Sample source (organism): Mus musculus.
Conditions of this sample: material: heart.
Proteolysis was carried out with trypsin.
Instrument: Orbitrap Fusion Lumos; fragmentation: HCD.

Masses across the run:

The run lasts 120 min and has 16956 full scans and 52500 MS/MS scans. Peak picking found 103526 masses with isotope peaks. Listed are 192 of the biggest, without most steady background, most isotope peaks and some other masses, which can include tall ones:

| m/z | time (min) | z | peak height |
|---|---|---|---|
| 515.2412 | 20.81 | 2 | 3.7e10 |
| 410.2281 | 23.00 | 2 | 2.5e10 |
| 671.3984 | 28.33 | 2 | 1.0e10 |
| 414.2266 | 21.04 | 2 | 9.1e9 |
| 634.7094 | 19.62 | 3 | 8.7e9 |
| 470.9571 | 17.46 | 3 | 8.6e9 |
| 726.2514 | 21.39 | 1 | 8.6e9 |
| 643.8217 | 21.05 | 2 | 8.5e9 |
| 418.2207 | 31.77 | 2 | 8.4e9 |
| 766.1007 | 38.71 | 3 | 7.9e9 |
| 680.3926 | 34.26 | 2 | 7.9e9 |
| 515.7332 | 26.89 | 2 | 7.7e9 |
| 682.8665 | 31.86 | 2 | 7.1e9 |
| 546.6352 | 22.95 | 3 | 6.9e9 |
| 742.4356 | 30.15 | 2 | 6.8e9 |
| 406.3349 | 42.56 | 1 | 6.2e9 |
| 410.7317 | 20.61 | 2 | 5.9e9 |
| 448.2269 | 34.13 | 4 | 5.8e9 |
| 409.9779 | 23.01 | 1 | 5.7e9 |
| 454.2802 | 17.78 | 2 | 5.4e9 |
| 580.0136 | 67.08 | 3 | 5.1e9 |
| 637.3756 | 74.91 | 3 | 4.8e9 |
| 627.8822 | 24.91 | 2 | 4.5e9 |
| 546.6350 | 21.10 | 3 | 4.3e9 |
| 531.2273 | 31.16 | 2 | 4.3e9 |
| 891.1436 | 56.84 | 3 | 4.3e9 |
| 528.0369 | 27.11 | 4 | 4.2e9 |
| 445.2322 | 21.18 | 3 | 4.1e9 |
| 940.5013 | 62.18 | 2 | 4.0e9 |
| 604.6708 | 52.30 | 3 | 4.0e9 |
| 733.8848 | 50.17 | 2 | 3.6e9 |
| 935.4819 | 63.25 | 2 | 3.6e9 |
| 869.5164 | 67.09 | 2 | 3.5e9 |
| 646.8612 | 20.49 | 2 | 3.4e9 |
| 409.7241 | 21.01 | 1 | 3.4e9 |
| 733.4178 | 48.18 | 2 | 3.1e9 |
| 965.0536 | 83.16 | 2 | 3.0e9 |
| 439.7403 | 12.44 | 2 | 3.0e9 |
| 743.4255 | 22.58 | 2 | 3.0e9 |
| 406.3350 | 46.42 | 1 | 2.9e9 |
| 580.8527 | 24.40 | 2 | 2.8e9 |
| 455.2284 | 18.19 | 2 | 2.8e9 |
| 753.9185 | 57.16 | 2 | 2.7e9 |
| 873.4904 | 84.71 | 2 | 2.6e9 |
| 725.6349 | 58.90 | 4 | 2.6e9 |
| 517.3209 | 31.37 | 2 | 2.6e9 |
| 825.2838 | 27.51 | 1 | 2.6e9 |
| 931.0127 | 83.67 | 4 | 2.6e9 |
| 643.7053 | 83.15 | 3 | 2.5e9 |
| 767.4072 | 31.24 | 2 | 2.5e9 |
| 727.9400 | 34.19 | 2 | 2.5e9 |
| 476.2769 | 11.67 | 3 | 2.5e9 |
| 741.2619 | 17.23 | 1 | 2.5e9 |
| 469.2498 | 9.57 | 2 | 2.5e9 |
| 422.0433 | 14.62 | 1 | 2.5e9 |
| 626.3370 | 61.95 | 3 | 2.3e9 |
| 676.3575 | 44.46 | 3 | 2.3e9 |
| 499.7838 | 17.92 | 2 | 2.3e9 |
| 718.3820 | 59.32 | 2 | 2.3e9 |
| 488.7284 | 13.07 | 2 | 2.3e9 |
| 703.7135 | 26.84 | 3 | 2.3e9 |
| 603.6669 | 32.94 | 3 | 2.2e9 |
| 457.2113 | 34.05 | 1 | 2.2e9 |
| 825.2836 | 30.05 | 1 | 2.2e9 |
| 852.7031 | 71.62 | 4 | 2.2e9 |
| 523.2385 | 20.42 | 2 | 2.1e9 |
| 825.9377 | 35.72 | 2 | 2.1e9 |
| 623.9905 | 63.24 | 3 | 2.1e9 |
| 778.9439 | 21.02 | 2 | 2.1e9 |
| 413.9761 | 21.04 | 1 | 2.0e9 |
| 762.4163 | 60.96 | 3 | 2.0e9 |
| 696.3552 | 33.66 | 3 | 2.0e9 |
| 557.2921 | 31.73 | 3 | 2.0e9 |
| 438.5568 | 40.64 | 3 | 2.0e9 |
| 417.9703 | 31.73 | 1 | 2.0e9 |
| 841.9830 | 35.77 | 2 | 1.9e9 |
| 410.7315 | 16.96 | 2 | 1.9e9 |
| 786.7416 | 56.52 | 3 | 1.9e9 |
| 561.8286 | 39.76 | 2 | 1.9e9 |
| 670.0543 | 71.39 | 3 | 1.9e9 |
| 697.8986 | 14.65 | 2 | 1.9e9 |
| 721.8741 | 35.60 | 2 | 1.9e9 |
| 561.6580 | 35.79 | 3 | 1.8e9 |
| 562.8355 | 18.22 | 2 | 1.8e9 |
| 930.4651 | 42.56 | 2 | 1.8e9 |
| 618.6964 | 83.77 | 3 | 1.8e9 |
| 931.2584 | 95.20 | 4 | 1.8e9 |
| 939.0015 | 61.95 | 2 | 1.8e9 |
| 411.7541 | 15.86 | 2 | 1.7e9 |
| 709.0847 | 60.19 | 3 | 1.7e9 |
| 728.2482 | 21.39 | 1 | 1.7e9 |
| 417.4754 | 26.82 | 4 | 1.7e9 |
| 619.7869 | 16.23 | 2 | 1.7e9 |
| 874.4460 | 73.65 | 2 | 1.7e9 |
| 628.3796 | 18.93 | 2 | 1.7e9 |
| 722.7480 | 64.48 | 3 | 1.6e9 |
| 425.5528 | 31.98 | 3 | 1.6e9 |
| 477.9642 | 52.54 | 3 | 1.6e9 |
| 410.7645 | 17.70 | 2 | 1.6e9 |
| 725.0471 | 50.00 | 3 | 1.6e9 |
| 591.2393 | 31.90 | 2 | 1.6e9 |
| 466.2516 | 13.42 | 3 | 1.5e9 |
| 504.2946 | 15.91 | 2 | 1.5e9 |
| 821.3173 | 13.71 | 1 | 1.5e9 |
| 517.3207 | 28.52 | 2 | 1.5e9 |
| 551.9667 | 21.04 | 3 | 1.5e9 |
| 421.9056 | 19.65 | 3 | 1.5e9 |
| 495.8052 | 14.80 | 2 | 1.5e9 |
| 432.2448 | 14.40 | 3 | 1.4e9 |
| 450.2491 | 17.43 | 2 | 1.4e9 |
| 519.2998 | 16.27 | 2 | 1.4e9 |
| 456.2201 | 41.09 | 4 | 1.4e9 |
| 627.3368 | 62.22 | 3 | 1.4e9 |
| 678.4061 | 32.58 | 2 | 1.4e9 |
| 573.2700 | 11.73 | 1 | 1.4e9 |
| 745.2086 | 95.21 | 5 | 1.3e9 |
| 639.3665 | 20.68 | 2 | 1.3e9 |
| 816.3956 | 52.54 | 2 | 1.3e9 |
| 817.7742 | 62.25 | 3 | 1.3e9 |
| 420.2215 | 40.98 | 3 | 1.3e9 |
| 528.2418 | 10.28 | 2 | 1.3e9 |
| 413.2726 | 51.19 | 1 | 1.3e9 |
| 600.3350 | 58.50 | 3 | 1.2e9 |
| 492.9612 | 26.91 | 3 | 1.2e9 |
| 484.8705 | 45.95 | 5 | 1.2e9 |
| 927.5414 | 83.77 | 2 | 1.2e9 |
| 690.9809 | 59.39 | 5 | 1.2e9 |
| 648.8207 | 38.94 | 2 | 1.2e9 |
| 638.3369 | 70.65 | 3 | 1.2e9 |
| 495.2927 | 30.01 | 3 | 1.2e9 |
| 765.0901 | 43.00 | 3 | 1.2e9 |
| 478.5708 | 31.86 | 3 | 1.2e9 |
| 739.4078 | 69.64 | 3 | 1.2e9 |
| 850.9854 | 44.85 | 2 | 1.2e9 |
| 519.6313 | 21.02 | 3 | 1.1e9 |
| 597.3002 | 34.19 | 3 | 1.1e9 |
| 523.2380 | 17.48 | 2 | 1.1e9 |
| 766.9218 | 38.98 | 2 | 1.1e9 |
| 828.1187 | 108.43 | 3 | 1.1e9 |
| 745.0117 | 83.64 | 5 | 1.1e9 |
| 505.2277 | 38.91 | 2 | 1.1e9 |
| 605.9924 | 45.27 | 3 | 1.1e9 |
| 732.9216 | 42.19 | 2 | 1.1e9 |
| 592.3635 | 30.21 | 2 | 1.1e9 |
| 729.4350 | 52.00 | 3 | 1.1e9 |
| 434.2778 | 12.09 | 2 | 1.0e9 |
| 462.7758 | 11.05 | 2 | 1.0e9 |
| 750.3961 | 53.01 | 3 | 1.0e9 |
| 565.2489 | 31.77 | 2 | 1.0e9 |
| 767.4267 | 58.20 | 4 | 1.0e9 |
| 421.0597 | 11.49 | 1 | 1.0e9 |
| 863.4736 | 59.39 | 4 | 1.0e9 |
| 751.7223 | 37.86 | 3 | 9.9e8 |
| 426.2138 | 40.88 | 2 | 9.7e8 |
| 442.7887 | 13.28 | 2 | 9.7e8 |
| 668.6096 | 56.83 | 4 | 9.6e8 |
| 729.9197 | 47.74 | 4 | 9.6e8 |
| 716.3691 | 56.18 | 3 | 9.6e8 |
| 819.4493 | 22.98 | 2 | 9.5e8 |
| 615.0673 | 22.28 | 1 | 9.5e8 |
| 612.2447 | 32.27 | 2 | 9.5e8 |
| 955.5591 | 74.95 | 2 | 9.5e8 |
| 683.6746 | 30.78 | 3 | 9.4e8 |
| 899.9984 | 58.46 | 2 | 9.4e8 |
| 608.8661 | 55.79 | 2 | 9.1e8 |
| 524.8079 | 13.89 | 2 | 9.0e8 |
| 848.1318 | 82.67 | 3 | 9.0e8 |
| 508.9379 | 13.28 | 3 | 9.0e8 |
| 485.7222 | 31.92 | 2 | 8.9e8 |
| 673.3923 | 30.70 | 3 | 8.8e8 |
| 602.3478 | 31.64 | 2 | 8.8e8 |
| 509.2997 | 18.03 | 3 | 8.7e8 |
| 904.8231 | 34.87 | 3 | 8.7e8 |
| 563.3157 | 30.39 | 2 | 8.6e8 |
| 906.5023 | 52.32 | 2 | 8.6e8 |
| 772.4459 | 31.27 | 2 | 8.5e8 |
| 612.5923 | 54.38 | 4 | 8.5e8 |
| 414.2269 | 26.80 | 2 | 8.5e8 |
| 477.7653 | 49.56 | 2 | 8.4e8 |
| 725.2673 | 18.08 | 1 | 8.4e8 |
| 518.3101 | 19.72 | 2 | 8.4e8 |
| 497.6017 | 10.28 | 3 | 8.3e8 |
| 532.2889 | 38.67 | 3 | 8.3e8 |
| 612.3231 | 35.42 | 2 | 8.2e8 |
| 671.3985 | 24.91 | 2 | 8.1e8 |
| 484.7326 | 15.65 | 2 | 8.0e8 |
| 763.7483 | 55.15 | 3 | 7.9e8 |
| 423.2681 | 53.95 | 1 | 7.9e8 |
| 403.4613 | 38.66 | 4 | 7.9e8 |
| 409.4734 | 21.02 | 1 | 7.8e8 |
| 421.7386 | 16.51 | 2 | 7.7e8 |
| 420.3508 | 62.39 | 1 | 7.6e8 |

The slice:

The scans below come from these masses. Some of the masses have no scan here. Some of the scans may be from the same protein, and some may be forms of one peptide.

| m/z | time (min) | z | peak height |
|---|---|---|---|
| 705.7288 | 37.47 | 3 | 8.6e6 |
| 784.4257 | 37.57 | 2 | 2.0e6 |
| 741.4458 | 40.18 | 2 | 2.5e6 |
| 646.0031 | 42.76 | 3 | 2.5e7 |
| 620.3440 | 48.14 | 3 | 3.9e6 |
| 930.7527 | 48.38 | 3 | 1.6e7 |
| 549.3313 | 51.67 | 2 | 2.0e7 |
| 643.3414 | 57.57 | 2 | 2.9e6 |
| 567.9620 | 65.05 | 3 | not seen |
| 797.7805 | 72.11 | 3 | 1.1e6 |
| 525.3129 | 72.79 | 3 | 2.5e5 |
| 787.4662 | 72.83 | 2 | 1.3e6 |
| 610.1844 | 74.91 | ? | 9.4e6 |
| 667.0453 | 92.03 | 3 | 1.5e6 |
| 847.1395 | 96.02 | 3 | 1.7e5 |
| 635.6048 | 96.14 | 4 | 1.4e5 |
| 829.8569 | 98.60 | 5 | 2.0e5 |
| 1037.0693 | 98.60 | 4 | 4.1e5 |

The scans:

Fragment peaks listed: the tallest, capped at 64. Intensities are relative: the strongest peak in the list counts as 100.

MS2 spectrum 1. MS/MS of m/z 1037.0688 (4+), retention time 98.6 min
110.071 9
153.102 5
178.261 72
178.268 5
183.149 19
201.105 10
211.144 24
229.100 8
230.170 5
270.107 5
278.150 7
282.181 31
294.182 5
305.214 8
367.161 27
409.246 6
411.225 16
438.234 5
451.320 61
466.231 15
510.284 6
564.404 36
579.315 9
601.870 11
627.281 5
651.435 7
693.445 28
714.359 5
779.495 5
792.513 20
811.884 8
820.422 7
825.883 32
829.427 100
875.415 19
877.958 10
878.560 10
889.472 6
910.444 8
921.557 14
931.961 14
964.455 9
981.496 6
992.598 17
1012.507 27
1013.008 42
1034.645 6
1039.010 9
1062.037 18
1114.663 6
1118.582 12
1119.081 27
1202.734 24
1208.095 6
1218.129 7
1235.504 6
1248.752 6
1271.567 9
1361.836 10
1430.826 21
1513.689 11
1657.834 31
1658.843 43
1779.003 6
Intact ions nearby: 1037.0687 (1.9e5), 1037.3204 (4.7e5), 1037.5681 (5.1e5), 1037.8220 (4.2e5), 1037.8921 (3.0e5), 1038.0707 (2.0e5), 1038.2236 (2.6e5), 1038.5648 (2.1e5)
What it could be:
  (tmtpro)-EAVRPSAVGEGQGDPPGDVLPTPLAPMPLAEVELK(tmtpro), probability 0.90
From: GRIP1-associated protein 1 (Gripap1, Q8VD04)
Interpreted peaks: 451.320 = y_1 | 564.404 = y_2 | 693.445 = y_3 | 792.513 = y_4 | 921.557 = y_5 | 992.598 = y_6 | 1202.734 = y_8 | 601.870 = y_8^2 | 1430.826 = y_10 | 1114.663 = b_8 | 1657.834 = b_14 | 829.427 = b_14^2 | 877.958 = b_15^2 | 1012.507 = b_18^2 | 1062.037 = b_19^2 | 1118.582 = b_20^2 | 820.422 = b_14-H2O^2 | 183.149 = internal-LP-CO | 201.105 = internal-PM-CO | 211.144 = internal-LP | 229.100 = internal-PM | 270.107 = internal-GDP | 282.181 = internal-PLA | 367.161 = internal-GDPP | 409.246 = internal-LPTP | 411.225 = internal-PLAE | 466.231 = internal-PPGDV | 579.315 = internal-PPGDVL | 305.214 = cleaved tag | 1013.008 = b_18^2 iso1 | 1119.081 = b_20^2 iso1 | 1658.843 = b_14 iso1

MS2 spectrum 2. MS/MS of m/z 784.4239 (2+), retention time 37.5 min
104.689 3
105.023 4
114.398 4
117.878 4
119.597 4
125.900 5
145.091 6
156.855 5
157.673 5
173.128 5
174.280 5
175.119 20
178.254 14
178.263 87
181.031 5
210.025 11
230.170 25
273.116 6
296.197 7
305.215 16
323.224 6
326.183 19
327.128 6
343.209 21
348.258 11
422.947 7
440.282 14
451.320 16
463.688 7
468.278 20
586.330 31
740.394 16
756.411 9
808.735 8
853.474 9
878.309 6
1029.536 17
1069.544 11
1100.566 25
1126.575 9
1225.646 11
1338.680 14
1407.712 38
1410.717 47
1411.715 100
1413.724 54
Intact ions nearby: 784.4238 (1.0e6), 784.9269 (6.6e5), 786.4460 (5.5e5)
What it could be:
  (tmtpro)-YASNLESGVPAR, probability 0.99
From: Fab4201 heavy chain (A0A0M3KL49)
Interpreted peaks: 175.119 = y_1 | 343.209 = y_3 | 586.330 = y_6 | 1029.536 = y_10 | 1100.566 = y_11 | 468.278 = b_1 | 740.394 = b_4 | 853.474 = b_5 | 1069.544 = b_7 | 1126.575 = b_8 | 1225.646 = b_9 | 326.183 = y_3-NH3 | 440.282 = a_1 | 305.215 = cleaved tag

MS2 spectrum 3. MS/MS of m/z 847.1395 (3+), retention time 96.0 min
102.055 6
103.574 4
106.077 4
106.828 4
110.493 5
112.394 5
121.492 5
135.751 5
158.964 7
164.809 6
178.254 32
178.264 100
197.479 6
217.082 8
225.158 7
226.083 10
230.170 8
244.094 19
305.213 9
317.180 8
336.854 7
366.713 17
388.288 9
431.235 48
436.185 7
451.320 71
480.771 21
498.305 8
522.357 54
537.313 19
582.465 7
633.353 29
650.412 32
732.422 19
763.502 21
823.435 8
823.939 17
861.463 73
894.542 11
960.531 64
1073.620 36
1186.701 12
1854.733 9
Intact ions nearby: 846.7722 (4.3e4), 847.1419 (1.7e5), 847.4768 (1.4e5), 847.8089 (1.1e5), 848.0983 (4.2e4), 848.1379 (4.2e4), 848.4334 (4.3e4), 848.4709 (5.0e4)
What it could be:
  (tmtpro)-AQEVEVLLSENEMLQAK(tmtpro), probability 0.99
From: GRIP1-associated protein 1 (Gripap1, Q8VD04)
Interpreted peaks: 451.320 = y_1 | 522.357 = y_2 | 650.412 = y_3 | 763.502 = y_4 | 894.542 = y_5 | 633.353 = b_3 | 732.422 = b_4 | 861.463 = b_5 | 960.531 = b_6 | 1073.620 = b_7 | 1186.701 = b_8 | 217.082 = internal-SE | 226.083 = internal-EN-H2O | 244.094 = internal-EN | 102.055 = imm. E | 305.213 = cleaved tag

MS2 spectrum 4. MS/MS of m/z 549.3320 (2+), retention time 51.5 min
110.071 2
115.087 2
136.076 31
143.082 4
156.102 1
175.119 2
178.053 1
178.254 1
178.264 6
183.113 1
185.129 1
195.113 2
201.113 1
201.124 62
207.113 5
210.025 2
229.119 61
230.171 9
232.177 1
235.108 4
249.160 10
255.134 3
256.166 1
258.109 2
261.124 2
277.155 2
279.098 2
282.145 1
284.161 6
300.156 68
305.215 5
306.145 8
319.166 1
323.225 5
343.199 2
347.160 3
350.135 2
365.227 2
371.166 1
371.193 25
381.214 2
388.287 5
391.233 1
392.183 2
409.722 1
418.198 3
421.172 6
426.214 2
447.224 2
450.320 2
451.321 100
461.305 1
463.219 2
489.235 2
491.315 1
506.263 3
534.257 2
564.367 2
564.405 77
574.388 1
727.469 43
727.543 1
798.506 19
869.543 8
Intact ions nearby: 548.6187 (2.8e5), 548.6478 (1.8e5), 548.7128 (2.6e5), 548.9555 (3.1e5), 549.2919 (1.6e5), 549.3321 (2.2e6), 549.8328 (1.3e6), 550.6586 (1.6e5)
What it could be:
  DIAAYIK(tmtpro), probability 0.95
From: Dynein light chain 2, cytoplasmic (Dynll2, Q9D0M5)
Interpreted peaks: 451.321 = y_1 | 564.405 = y_2 | 727.469 = y_3 | 798.506 = y_4 | 869.543 = y_5 | 229.119 = b_2 | 300.156 = b_3 | 371.193 = b_4 | 534.257 = b_5 | 282.145 = b_3-H2O | 201.124 = a_2 | 343.199 = a_4 | 506.263 = a_5 | 115.087 = internal-AA-CO | 143.082 = internal-AA | 185.129 = internal-IA | 207.113 = internal-AY-CO | 235.108 = internal-AY | 249.160 = internal-YI-CO | 256.166 = internal-IAA | 277.155 = internal-YI | 306.145 = internal-AAY | 136.076 = imm. Y | 305.215 = cleaved tag

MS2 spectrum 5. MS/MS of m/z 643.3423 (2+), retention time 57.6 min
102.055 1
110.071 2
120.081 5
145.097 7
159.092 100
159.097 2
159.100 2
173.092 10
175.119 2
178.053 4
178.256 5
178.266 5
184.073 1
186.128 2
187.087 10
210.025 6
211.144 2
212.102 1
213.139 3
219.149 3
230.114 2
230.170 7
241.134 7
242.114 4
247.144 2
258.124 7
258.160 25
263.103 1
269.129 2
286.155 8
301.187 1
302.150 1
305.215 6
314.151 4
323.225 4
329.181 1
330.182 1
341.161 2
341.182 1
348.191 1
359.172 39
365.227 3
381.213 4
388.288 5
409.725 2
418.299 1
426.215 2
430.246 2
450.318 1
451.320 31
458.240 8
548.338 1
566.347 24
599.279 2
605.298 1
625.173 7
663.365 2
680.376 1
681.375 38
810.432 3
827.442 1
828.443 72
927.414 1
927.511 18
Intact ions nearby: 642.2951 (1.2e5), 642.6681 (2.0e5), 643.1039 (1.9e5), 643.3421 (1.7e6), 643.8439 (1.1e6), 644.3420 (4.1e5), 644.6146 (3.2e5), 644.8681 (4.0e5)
What it could be:
  TAWVFDDK(tmtpro), probability 0.99
From: Eukaryotic translation initiation factor 2 subunit 1 (Eif2s1, Q6ZWX6)
Interpreted peaks: 451.320 = y_1 | 566.347 = y_2 | 681.375 = y_3 | 828.443 = y_4 | 927.511 = y_5 | 173.092 = b_2 | 359.172 = b_3 | 458.240 = b_4 | 548.338 = y_2-H2O | 663.365 = y_3-H2O | 810.432 = y_4-H2O | 341.161 = b_3-H2O | 145.097 = a_2 | 430.246 = a_4 | 219.149 = internal-VF-CO | 247.144 = internal-VF | 258.124 = internal-AW | 258.160 = internal-WV-CO | 263.103 = internal-FD | 286.155 = internal-WV | 120.081 = imm. F | 159.092 = imm. W | 305.215 = cleaved tag

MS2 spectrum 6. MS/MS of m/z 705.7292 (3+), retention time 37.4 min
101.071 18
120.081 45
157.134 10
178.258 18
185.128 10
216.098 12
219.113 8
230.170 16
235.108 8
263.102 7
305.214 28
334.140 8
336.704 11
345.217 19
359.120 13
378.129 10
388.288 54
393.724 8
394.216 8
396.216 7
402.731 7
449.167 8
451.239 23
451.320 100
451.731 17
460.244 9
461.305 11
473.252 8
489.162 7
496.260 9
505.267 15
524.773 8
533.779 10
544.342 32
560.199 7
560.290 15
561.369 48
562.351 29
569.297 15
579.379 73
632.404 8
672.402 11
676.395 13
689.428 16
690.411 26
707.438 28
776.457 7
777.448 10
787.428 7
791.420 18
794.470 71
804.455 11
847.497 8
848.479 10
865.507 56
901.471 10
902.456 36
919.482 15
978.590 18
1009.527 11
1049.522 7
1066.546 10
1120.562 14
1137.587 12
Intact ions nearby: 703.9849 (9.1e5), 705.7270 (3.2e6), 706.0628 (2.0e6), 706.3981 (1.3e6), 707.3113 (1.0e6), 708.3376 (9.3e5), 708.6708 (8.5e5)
What it could be:
  QK(tmtpro)QDDFALASQQK(tmtpro), probability 0.99
From: 3-ketoacyl-CoA thiolase A, peroxisomal (Acaa1a, Q921H8)
Interpreted peaks: 451.320 = y_1 | 579.379 = y_2 | 707.438 = y_3 | 794.470 = y_4 | 865.507 = y_5 | 978.590 = y_6 | 561.369 = b_2 | 689.428 = b_3 | 345.217 = b_3^2 | 804.455 = b_4 | 402.731 = b_4^2 | 919.482 = b_5 | 460.244 = b_5^2 | 1066.546 = b_6 | 533.779 = b_6^2 | 1137.587 = b_7 | 569.297 = b_7^2 | 562.351 = y_2-NH3 | 690.411 = y_3-NH3 | 776.457 = y_4-H2O | 777.448 = y_4-NH3 | 847.497 = y_5-H2O | 848.479 = y_5-NH3 | 544.342 = b_2-NH3 | 672.402 = b_3-NH3 | 336.704 = b_3-NH3^2 | 787.428 = b_4-NH3 | 393.724 = b_4-H2O^2 | 394.216 = b_4-NH3^2 | 901.471 = b_5-H2O | 902.456 = b_5-NH3 | 451.239 = b_5-H2O^2 | 451.731 = b_5-NH3^2 | 1049.522 = b_6-NH3 | 524.773 = b_6-H2O^2 | 1120.562 = b_7-NH3 | 560.290 = b_7-H2O^2 | 101.071 = a_1 | 157.134 = internal-AL-CO | 185.128 = internal-AL | 216.098 = internal-SQ | 219.113 = internal-FA | 235.108 = internal-DF-CO | 263.102 = internal-DF | 334.140 = internal-DFA | 359.120 = internal-QDD | 378.129 = internal-DDF | 449.167 = internal-DDFA | 676.395 = internal-K(tmtpro)QD | 791.420 = internal-K(tmtpro)QDD | 120.081 = imm. F | 305.214 = cleaved tag

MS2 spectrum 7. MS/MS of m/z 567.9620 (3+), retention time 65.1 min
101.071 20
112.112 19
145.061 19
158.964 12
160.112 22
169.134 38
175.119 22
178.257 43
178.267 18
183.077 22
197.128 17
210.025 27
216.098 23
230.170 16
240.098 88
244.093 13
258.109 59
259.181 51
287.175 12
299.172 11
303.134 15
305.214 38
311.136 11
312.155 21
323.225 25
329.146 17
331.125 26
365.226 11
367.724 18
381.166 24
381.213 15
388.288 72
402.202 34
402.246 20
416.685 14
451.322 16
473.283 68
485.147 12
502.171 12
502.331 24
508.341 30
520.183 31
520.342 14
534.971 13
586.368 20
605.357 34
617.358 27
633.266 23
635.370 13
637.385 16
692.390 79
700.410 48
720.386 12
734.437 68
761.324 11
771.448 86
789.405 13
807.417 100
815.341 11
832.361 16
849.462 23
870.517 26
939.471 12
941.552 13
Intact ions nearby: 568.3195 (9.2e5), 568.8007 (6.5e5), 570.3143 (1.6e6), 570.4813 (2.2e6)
What it could be:
  QC(cam)SSGLQAVANIAGGIR, probability 0.99
From: 3-ketoacyl-CoA thiolase A, peroxisomal (Acaa1a, Q921H8) (or a close relative)
Interpreted peaks: 175.119 = y_1 | 402.246 = y_4 | 473.283 = y_5 | 586.368 = y_6 | 700.410 = y_7 | 771.448 = y_8 | 870.517 = y_9 | 941.552 = y_10 | 520.183 = b_5 | 633.266 = b_6 | 761.324 = b_7 | 832.361 = b_8 | 502.171 = b_5-H2O | 815.341 = b_8-NH3 | 101.071 = a_1 | 299.172 = internal-GLQ

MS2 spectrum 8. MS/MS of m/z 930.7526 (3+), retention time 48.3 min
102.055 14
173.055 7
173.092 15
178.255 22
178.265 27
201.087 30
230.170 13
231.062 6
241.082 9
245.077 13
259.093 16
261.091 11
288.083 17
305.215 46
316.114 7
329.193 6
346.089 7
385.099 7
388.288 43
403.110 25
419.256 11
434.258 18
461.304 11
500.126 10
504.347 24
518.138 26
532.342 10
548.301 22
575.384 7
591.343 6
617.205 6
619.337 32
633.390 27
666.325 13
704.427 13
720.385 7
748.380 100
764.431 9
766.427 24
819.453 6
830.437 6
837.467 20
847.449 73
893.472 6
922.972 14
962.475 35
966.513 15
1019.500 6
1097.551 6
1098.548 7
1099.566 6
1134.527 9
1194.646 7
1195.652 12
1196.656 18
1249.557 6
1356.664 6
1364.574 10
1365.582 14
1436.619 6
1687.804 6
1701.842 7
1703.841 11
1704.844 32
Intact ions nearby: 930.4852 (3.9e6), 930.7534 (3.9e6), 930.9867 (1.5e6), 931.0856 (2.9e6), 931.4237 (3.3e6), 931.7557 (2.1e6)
What it could be:
  (tmtpro)-ENAEVDGDDDAEEMEAK(tmtpro)AED, probability 0.99
From: Eukaryotic translation initiation factor 2 subunit 1 (Eif2s1, Q6ZWX6)
Interpreted peaks: 766.427 = y_4 | 837.467 = y_5 | 966.513 = y_6 | 1097.551 = y_7 | 434.258 = b_1 | 548.301 = b_2 | 619.337 = b_3 | 748.380 = b_4 | 847.449 = b_5 | 962.475 = b_6 | 1019.500 = b_7 | 1134.527 = b_8 | 1249.557 = b_9 | 1364.574 = b_10 | 245.077 = y_2-H2O | 316.114 = y_3-H2O | 819.453 = y_5-H2O | 591.343 = a_3 | 720.385 = a_4 | 288.083 = internal-DGD | 346.089 = internal-DDD | 403.110 = internal-DGDD | 575.384 = internal-AK(tmtpro)A | 633.390 = internal-EAK(tmtpro) | 704.427 = internal-EAK(tmtpro)A | 764.431 = internal-MEAK(tmtpro) | 102.055 = imm. E | 305.215 = cleaved tag | 1098.548 = y_7 iso1 | 1365.582 = b_10 iso1

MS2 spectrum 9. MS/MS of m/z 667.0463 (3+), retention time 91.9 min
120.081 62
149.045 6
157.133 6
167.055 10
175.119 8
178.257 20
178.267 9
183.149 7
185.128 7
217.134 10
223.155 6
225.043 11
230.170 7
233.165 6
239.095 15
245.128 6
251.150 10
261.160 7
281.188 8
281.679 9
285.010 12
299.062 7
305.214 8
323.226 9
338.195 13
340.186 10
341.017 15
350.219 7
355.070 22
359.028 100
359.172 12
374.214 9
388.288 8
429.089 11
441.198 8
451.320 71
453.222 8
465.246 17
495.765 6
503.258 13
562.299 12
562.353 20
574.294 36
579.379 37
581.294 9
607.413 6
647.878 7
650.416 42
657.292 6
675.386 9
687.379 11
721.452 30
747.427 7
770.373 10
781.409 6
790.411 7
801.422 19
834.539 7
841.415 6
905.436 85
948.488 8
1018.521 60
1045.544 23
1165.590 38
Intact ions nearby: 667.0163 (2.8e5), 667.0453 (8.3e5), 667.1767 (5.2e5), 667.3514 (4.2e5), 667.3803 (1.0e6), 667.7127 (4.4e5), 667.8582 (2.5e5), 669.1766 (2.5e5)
What it could be: not identified

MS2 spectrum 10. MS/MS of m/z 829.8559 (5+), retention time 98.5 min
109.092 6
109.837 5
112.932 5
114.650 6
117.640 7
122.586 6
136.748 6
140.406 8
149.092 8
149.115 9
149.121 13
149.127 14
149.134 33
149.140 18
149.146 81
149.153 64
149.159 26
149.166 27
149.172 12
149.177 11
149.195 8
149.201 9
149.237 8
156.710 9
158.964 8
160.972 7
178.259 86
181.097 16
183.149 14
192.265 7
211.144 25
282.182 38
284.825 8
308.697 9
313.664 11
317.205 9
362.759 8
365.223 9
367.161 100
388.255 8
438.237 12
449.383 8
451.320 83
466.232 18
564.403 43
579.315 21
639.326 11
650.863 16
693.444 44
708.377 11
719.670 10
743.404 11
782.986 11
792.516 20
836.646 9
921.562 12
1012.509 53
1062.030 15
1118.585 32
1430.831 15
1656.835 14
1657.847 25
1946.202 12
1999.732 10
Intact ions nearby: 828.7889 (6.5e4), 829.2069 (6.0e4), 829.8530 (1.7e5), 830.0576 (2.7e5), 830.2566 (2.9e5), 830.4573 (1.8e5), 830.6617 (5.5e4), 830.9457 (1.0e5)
Same neutral mass as scan 1, in a different charge state and at about the same time. Recurring here: that scan's b_19^2, b_20^2, y_1, y_2, y_3, y_4, y_5 and y_10.
What it could be:
  (tmtpro)-EAVRPSAVGEGQGDPPGDVLPTPLAPMPLAEVELK(tmtpro), probability 0.90
From: GRIP1-associated protein 1 (Gripap1, Q8VD04)
Interpreted peaks: 451.320 = y_1 | 564.403 = y_2 | 693.444 = y_3 | 792.516 = y_4 | 921.562 = y_5 | 1430.831 = y_10 | 650.863 = b_10^2 | 743.404 = b_12^2 | 1657.847 = b_14 | 1012.509 = b_18^2 | 1062.030 = b_19^2 | 1118.585 = b_20^2 | 388.255 = y_4-NH3^2 | 282.182 = internal-PLA | 367.161 = internal-GDPP | 466.232 = internal-PPGDV | 579.315 = internal-PPGDVL

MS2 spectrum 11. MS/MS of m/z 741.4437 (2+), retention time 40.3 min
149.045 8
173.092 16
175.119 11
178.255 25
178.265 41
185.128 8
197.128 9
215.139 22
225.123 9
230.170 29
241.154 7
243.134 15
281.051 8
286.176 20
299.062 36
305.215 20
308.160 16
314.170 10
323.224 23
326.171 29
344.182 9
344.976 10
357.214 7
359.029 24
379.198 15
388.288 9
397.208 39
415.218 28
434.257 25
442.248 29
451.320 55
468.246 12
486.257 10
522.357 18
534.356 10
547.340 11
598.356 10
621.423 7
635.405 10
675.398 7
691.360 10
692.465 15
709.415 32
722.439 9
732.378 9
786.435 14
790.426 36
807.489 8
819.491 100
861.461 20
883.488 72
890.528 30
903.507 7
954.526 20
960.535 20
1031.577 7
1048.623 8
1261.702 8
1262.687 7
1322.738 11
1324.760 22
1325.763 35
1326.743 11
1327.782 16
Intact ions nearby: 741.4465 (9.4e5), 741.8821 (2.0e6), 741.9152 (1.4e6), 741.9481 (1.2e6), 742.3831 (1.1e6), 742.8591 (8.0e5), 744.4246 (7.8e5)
What it could be:
  (tmtpro)-EIQDAVAK(tmtpro), probability 0.99
From: Antigen peptide transporter 2 (Tap2, P36371)
Interpreted peaks: 451.320 = y_1 | 522.357 = y_2 | 621.423 = y_3 | 692.465 = y_4 | 807.489 = y_5 | 1048.623 = y_7 | 434.257 = b_1 | 547.340 = b_2 | 675.398 = b_3 | 790.426 = b_4 | 861.461 = b_5 | 960.535 = b_6 | 1031.577 = b_7 | 305.215 = cleaved tag

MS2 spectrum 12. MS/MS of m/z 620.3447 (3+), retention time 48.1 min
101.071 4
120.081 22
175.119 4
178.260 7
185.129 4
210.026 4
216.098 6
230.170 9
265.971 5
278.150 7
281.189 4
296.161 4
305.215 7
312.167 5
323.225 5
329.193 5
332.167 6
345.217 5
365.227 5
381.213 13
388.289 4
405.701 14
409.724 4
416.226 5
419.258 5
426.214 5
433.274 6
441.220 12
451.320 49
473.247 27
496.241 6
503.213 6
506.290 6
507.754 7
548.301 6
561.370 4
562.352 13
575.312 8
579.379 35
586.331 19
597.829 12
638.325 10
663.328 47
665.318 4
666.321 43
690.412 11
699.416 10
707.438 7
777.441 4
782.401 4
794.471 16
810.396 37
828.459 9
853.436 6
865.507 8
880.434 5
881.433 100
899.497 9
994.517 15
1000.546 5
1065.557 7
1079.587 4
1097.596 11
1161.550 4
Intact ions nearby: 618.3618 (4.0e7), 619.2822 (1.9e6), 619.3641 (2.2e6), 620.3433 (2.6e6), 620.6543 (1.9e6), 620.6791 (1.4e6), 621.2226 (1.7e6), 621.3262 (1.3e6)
Relative to scan 6, the neutral mass is about 256.15 Da lighter. Shared peaks include that scan's y_1, y_2, y_3, y_4 and y_5. Shifted by that mass: scan 6's b_3 to 433.274 (b_1 here), b_4 to 548.301 (b_2 here), b_5 to 663.328 (b_3 here), b_6 to 810.396 (b_4 here), b_7 to 881.433 (b_5 here).
What it could be:
  (tmtpro)-QDDFALASQQK(tmtpro), probability 0.99
From: 3-ketoacyl-CoA thiolase A, peroxisomal (Acaa1a, Q921H8)
Interpreted peaks: 451.320 = y_1 | 579.379 = y_2 | 707.438 = y_3 | 794.471 = y_4 | 865.507 = y_5 | 433.274 = b_1 | 548.301 = b_2 | 663.328 = b_3 | 810.396 = b_4 | 881.433 = b_5 | 994.517 = b_6 | 1065.557 = b_7 | 561.370 = y_2-H2O | 562.352 = y_2-NH3 | 690.412 = y_3-NH3 | 777.441 = y_4-NH3 | 782.401 = a_4 | 853.436 = a_5 | 185.129 = internal-AL | 216.098 = internal-SQ | 101.071 = imm. Q | 120.081 = imm. F | 305.215 = cleaved tag
Apparently also in the isolation window: (tmtpro)-NSC(cam)PPTAELLGSPGR (3+, m/z 620.66): 175.119 = y_1 | 329.193 = y_3 | 416.226 = y_4 | 473.247 = y_5 | 506.290 = b_2 | 586.331 = y_6 | 666.321 = b_3 | 699.416 = y_7 | 828.459 = y_8 | 899.497 = y_9 | 1000.546 = y_10 | 1097.596 = y_11 | 1161.550 = b_8

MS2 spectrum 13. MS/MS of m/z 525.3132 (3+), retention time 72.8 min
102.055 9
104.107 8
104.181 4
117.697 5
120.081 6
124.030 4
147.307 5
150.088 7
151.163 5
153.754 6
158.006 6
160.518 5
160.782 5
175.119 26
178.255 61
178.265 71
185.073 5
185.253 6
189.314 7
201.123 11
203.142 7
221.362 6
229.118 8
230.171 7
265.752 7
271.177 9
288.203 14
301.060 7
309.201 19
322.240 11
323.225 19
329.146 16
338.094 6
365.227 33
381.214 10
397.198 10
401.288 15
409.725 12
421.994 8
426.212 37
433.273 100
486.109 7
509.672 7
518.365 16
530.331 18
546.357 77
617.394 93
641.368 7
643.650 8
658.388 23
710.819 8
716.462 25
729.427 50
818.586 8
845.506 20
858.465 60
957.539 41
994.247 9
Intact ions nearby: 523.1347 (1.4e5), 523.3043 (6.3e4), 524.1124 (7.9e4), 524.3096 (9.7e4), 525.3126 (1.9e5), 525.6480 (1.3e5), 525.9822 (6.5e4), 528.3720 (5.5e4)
What it could be:
  (tmtpro)-QIAVEAQEILR, probability 0.99
From: Flotillin-2 (Flot2, Q60634)
Interpreted peaks: 175.119 = y_1 | 288.203 = y_2 | 401.288 = y_3 | 530.331 = y_4 | 658.388 = y_5 | 729.427 = y_6 | 858.465 = y_7 | 957.539 = y_8 | 433.273 = b_1 | 546.357 = b_2 | 617.394 = b_3 | 716.462 = b_4 | 845.506 = b_5 | 271.177 = y_2-NH3 | 641.368 = y_5-NH3 | 518.365 = a_2 | 201.123 = internal-VE-CO | 229.118 = internal-VE | 329.146 = internal-EAQ | 102.055 = imm. E

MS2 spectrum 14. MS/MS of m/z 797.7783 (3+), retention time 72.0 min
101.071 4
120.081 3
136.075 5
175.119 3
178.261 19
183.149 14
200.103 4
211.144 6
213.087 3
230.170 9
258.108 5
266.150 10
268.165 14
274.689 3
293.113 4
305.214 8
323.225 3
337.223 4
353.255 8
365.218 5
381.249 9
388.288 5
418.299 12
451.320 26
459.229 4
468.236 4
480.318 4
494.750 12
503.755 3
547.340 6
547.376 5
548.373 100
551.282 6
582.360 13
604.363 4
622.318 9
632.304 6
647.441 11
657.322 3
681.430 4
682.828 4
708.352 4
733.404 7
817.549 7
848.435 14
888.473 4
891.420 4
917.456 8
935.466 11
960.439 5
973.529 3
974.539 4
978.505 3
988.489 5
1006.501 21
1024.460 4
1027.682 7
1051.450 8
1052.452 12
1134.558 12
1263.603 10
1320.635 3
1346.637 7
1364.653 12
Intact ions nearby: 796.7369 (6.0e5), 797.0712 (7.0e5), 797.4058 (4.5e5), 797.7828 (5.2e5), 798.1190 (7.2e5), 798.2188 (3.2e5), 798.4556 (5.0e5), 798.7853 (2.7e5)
What it could be:
  (tmtpro)-LEGEDSAQETPIGLVPK(tmtpro), probability 0.99
From: Phosphoenolpyruvate carboxykinase [GTP], mitochondrial (Pck2, Q8BH04)
Interpreted peaks: 451.320 = y_1 | 548.373 = y_2 | 274.689 = y_2^2 | 647.441 = y_3 | 817.549 = y_5 | 1027.682 = y_7 | 418.299 = b_1 | 547.340 = b_2 | 604.363 = b_3 | 733.404 = b_4 | 848.435 = b_5 | 935.466 = b_6 | 1006.501 = b_7 | 1134.558 = b_8 | 1263.603 = b_9 | 1364.653 = b_10 | 917.456 = b_6-H2O | 988.489 = b_7-H2O | 1346.637 = b_10-H2O | 978.505 = a_7 | 183.149 = internal-PI-CO | 200.103 = internal-AQ | 211.144 = internal-PI | 258.108 = internal-QE | 268.165 = internal-PIG | 381.249 = internal-PIGL | 480.318 = internal-PIGLV | 101.071 = imm. Q | 305.214 = cleaved tag
Apparently also in the isolation window: (tmtpro)-MDAPDGC(cam)PPAVYEVMK(tmtpro) (3+, m/z 796.74): 551.282 = b_2 | 582.360 = y_2 | 622.318 = b_3 | 681.430 = y_3 | 891.420 = b_6 | 973.529 = y_5 | 1051.450 = b_7

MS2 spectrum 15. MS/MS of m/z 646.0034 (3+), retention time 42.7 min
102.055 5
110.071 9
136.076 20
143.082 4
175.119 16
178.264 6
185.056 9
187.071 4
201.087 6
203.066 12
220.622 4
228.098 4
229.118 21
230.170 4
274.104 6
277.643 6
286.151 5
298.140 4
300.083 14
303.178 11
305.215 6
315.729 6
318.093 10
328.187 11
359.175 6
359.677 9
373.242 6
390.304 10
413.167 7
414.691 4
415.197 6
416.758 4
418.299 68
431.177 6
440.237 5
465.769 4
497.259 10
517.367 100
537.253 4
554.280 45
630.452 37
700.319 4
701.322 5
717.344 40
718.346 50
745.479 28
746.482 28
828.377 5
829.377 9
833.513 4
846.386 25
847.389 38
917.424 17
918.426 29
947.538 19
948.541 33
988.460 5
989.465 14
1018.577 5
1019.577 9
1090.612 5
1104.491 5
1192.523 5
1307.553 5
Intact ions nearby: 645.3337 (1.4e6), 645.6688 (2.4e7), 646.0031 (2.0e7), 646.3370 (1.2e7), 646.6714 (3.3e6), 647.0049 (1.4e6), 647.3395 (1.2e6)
What it could be: unknown
Several fragments fit a peptide of similar m/z: (tmtpro)-IVLDSDAAEYGGHQR (3+, m/z 645.67): 175.119 = y_1 | 303.178 = y_2 | 440.237 = y_3 | 497.259 = y_4 | 517.367 = b_2 | 554.280 = y_5 | 630.452 = b_3 | 717.344 = y_6 | 745.479 = b_4 | 846.386 = y_7 | 917.424 = y_8 | 947.538 = b_6 | 988.460 = y_9 | 1018.577 = b_7

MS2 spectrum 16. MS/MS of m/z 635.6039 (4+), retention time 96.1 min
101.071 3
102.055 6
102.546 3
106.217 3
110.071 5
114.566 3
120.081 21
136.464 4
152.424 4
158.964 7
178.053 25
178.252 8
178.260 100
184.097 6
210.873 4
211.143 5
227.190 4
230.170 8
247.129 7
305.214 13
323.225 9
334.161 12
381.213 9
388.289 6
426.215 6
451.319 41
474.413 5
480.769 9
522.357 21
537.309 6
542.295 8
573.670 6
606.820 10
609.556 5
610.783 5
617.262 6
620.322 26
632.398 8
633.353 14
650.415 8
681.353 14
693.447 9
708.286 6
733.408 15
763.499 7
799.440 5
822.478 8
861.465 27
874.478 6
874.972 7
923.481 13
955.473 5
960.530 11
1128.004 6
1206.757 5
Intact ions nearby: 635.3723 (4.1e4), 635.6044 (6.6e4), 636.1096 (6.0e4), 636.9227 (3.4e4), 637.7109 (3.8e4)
Same neutral mass as scan 3, at another charge and at about the same time. Recurring here: scan 3's b_3, b_5, b_6, y_1, y_2, y_3 and y_4.
What it could be:
  (tmtpro)-AQEVEVLLSENEMLQAK(tmtpro), probability 0.90
From: GRIP1-associated protein 1 (Gripap1, Q8VD04)
Interpreted peaks: 451.319 = y_1 | 522.357 = y_2 | 650.415 = y_3 | 763.499 = y_4 | 633.353 = b_3 | 861.465 = b_5 | 960.530 = b_6 | 101.071 = imm. Q | 102.055 = imm. E | 305.214 = cleaved tag

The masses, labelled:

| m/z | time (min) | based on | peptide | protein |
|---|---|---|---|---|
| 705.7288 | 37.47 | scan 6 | QK(tmtpro)QDDFALASQQK(tmtpro) | Acaa1a |
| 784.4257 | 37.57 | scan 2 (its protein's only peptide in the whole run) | (tmtpro)-YASNLESGVPAR | Fab4201 heavy chain (A0A0M3KL49) (rests on one peptide) |
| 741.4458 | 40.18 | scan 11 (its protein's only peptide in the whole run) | (tmtpro)-EIQDAVAK(tmtpro) | Tap2 (rests on one peptide) |
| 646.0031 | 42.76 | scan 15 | unknown | - |
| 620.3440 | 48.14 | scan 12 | (tmtpro)-QDDFALASQQK(tmtpro) | Acaa1a |
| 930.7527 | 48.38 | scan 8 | (tmtpro)-ENAEVDGDDDAEEMEAK(tmtpro)AED | Eif2s1 |
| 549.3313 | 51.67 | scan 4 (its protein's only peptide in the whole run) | DIAAYIK(tmtpro) | Dynll2 (rests on one peptide) |
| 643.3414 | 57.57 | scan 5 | TAWVFDDK(tmtpro) | Eif2s1 |
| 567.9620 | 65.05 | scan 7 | QC(cam)SSGLQAVANIAGGIR | Acaa1a (or a close relative) |
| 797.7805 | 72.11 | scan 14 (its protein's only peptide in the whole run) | (tmtpro)-LEGEDSAQETPIGLVPK(tmtpro) | Pck2 (rests on one peptide) |
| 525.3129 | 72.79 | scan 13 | (tmtpro)-QIAVEAQEILR | Flot2 |
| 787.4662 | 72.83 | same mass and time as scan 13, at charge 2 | (tmtpro)-QIAVEAQEILR | Flot2 |
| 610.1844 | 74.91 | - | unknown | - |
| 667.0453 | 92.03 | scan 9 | unknown | - |
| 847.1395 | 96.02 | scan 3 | (tmtpro)-AQEVEVLLSENEMLQAK(tmtpro) | Gripap1 |
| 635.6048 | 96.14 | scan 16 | (tmtpro)-AQEVEVLLSENEMLQAK(tmtpro) | Gripap1 |
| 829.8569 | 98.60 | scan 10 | (tmtpro)-EAVRPSAVGEGQGDPPGDVLPTPLAPMPLAEVELK(tmtpro) | Gripap1 |
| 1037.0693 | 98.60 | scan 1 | (tmtpro)-EAVRPSAVGEGQGDPPGDVLPTPLAPMPLAEVELK(tmtpro) | Gripap1 |

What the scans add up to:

- Scans 1, 3, 10 and 16: 2 peptides of GRIP1-associated protein 1 (Gripap1, Q8VD04). These scans cover residues 65-81 and 157-191 of its 806 residues.
- Scans 5 and 8: 2 peptides of Eukaryotic translation initiation factor 2 subunit 1 (Eif2s1, Q6ZWX6). These scans cover residues 134-141 and 296-315 of its 315 residues.
- Scans 6, 7 and 12: 3 peptides of 3-ketoacyl-CoA thiolase A, peroxisomal (Acaa1a, Q921H8). These scans cover residues 122-138 and 197-209 of its 424 residues. 1 of the peptides could also come from a close relative.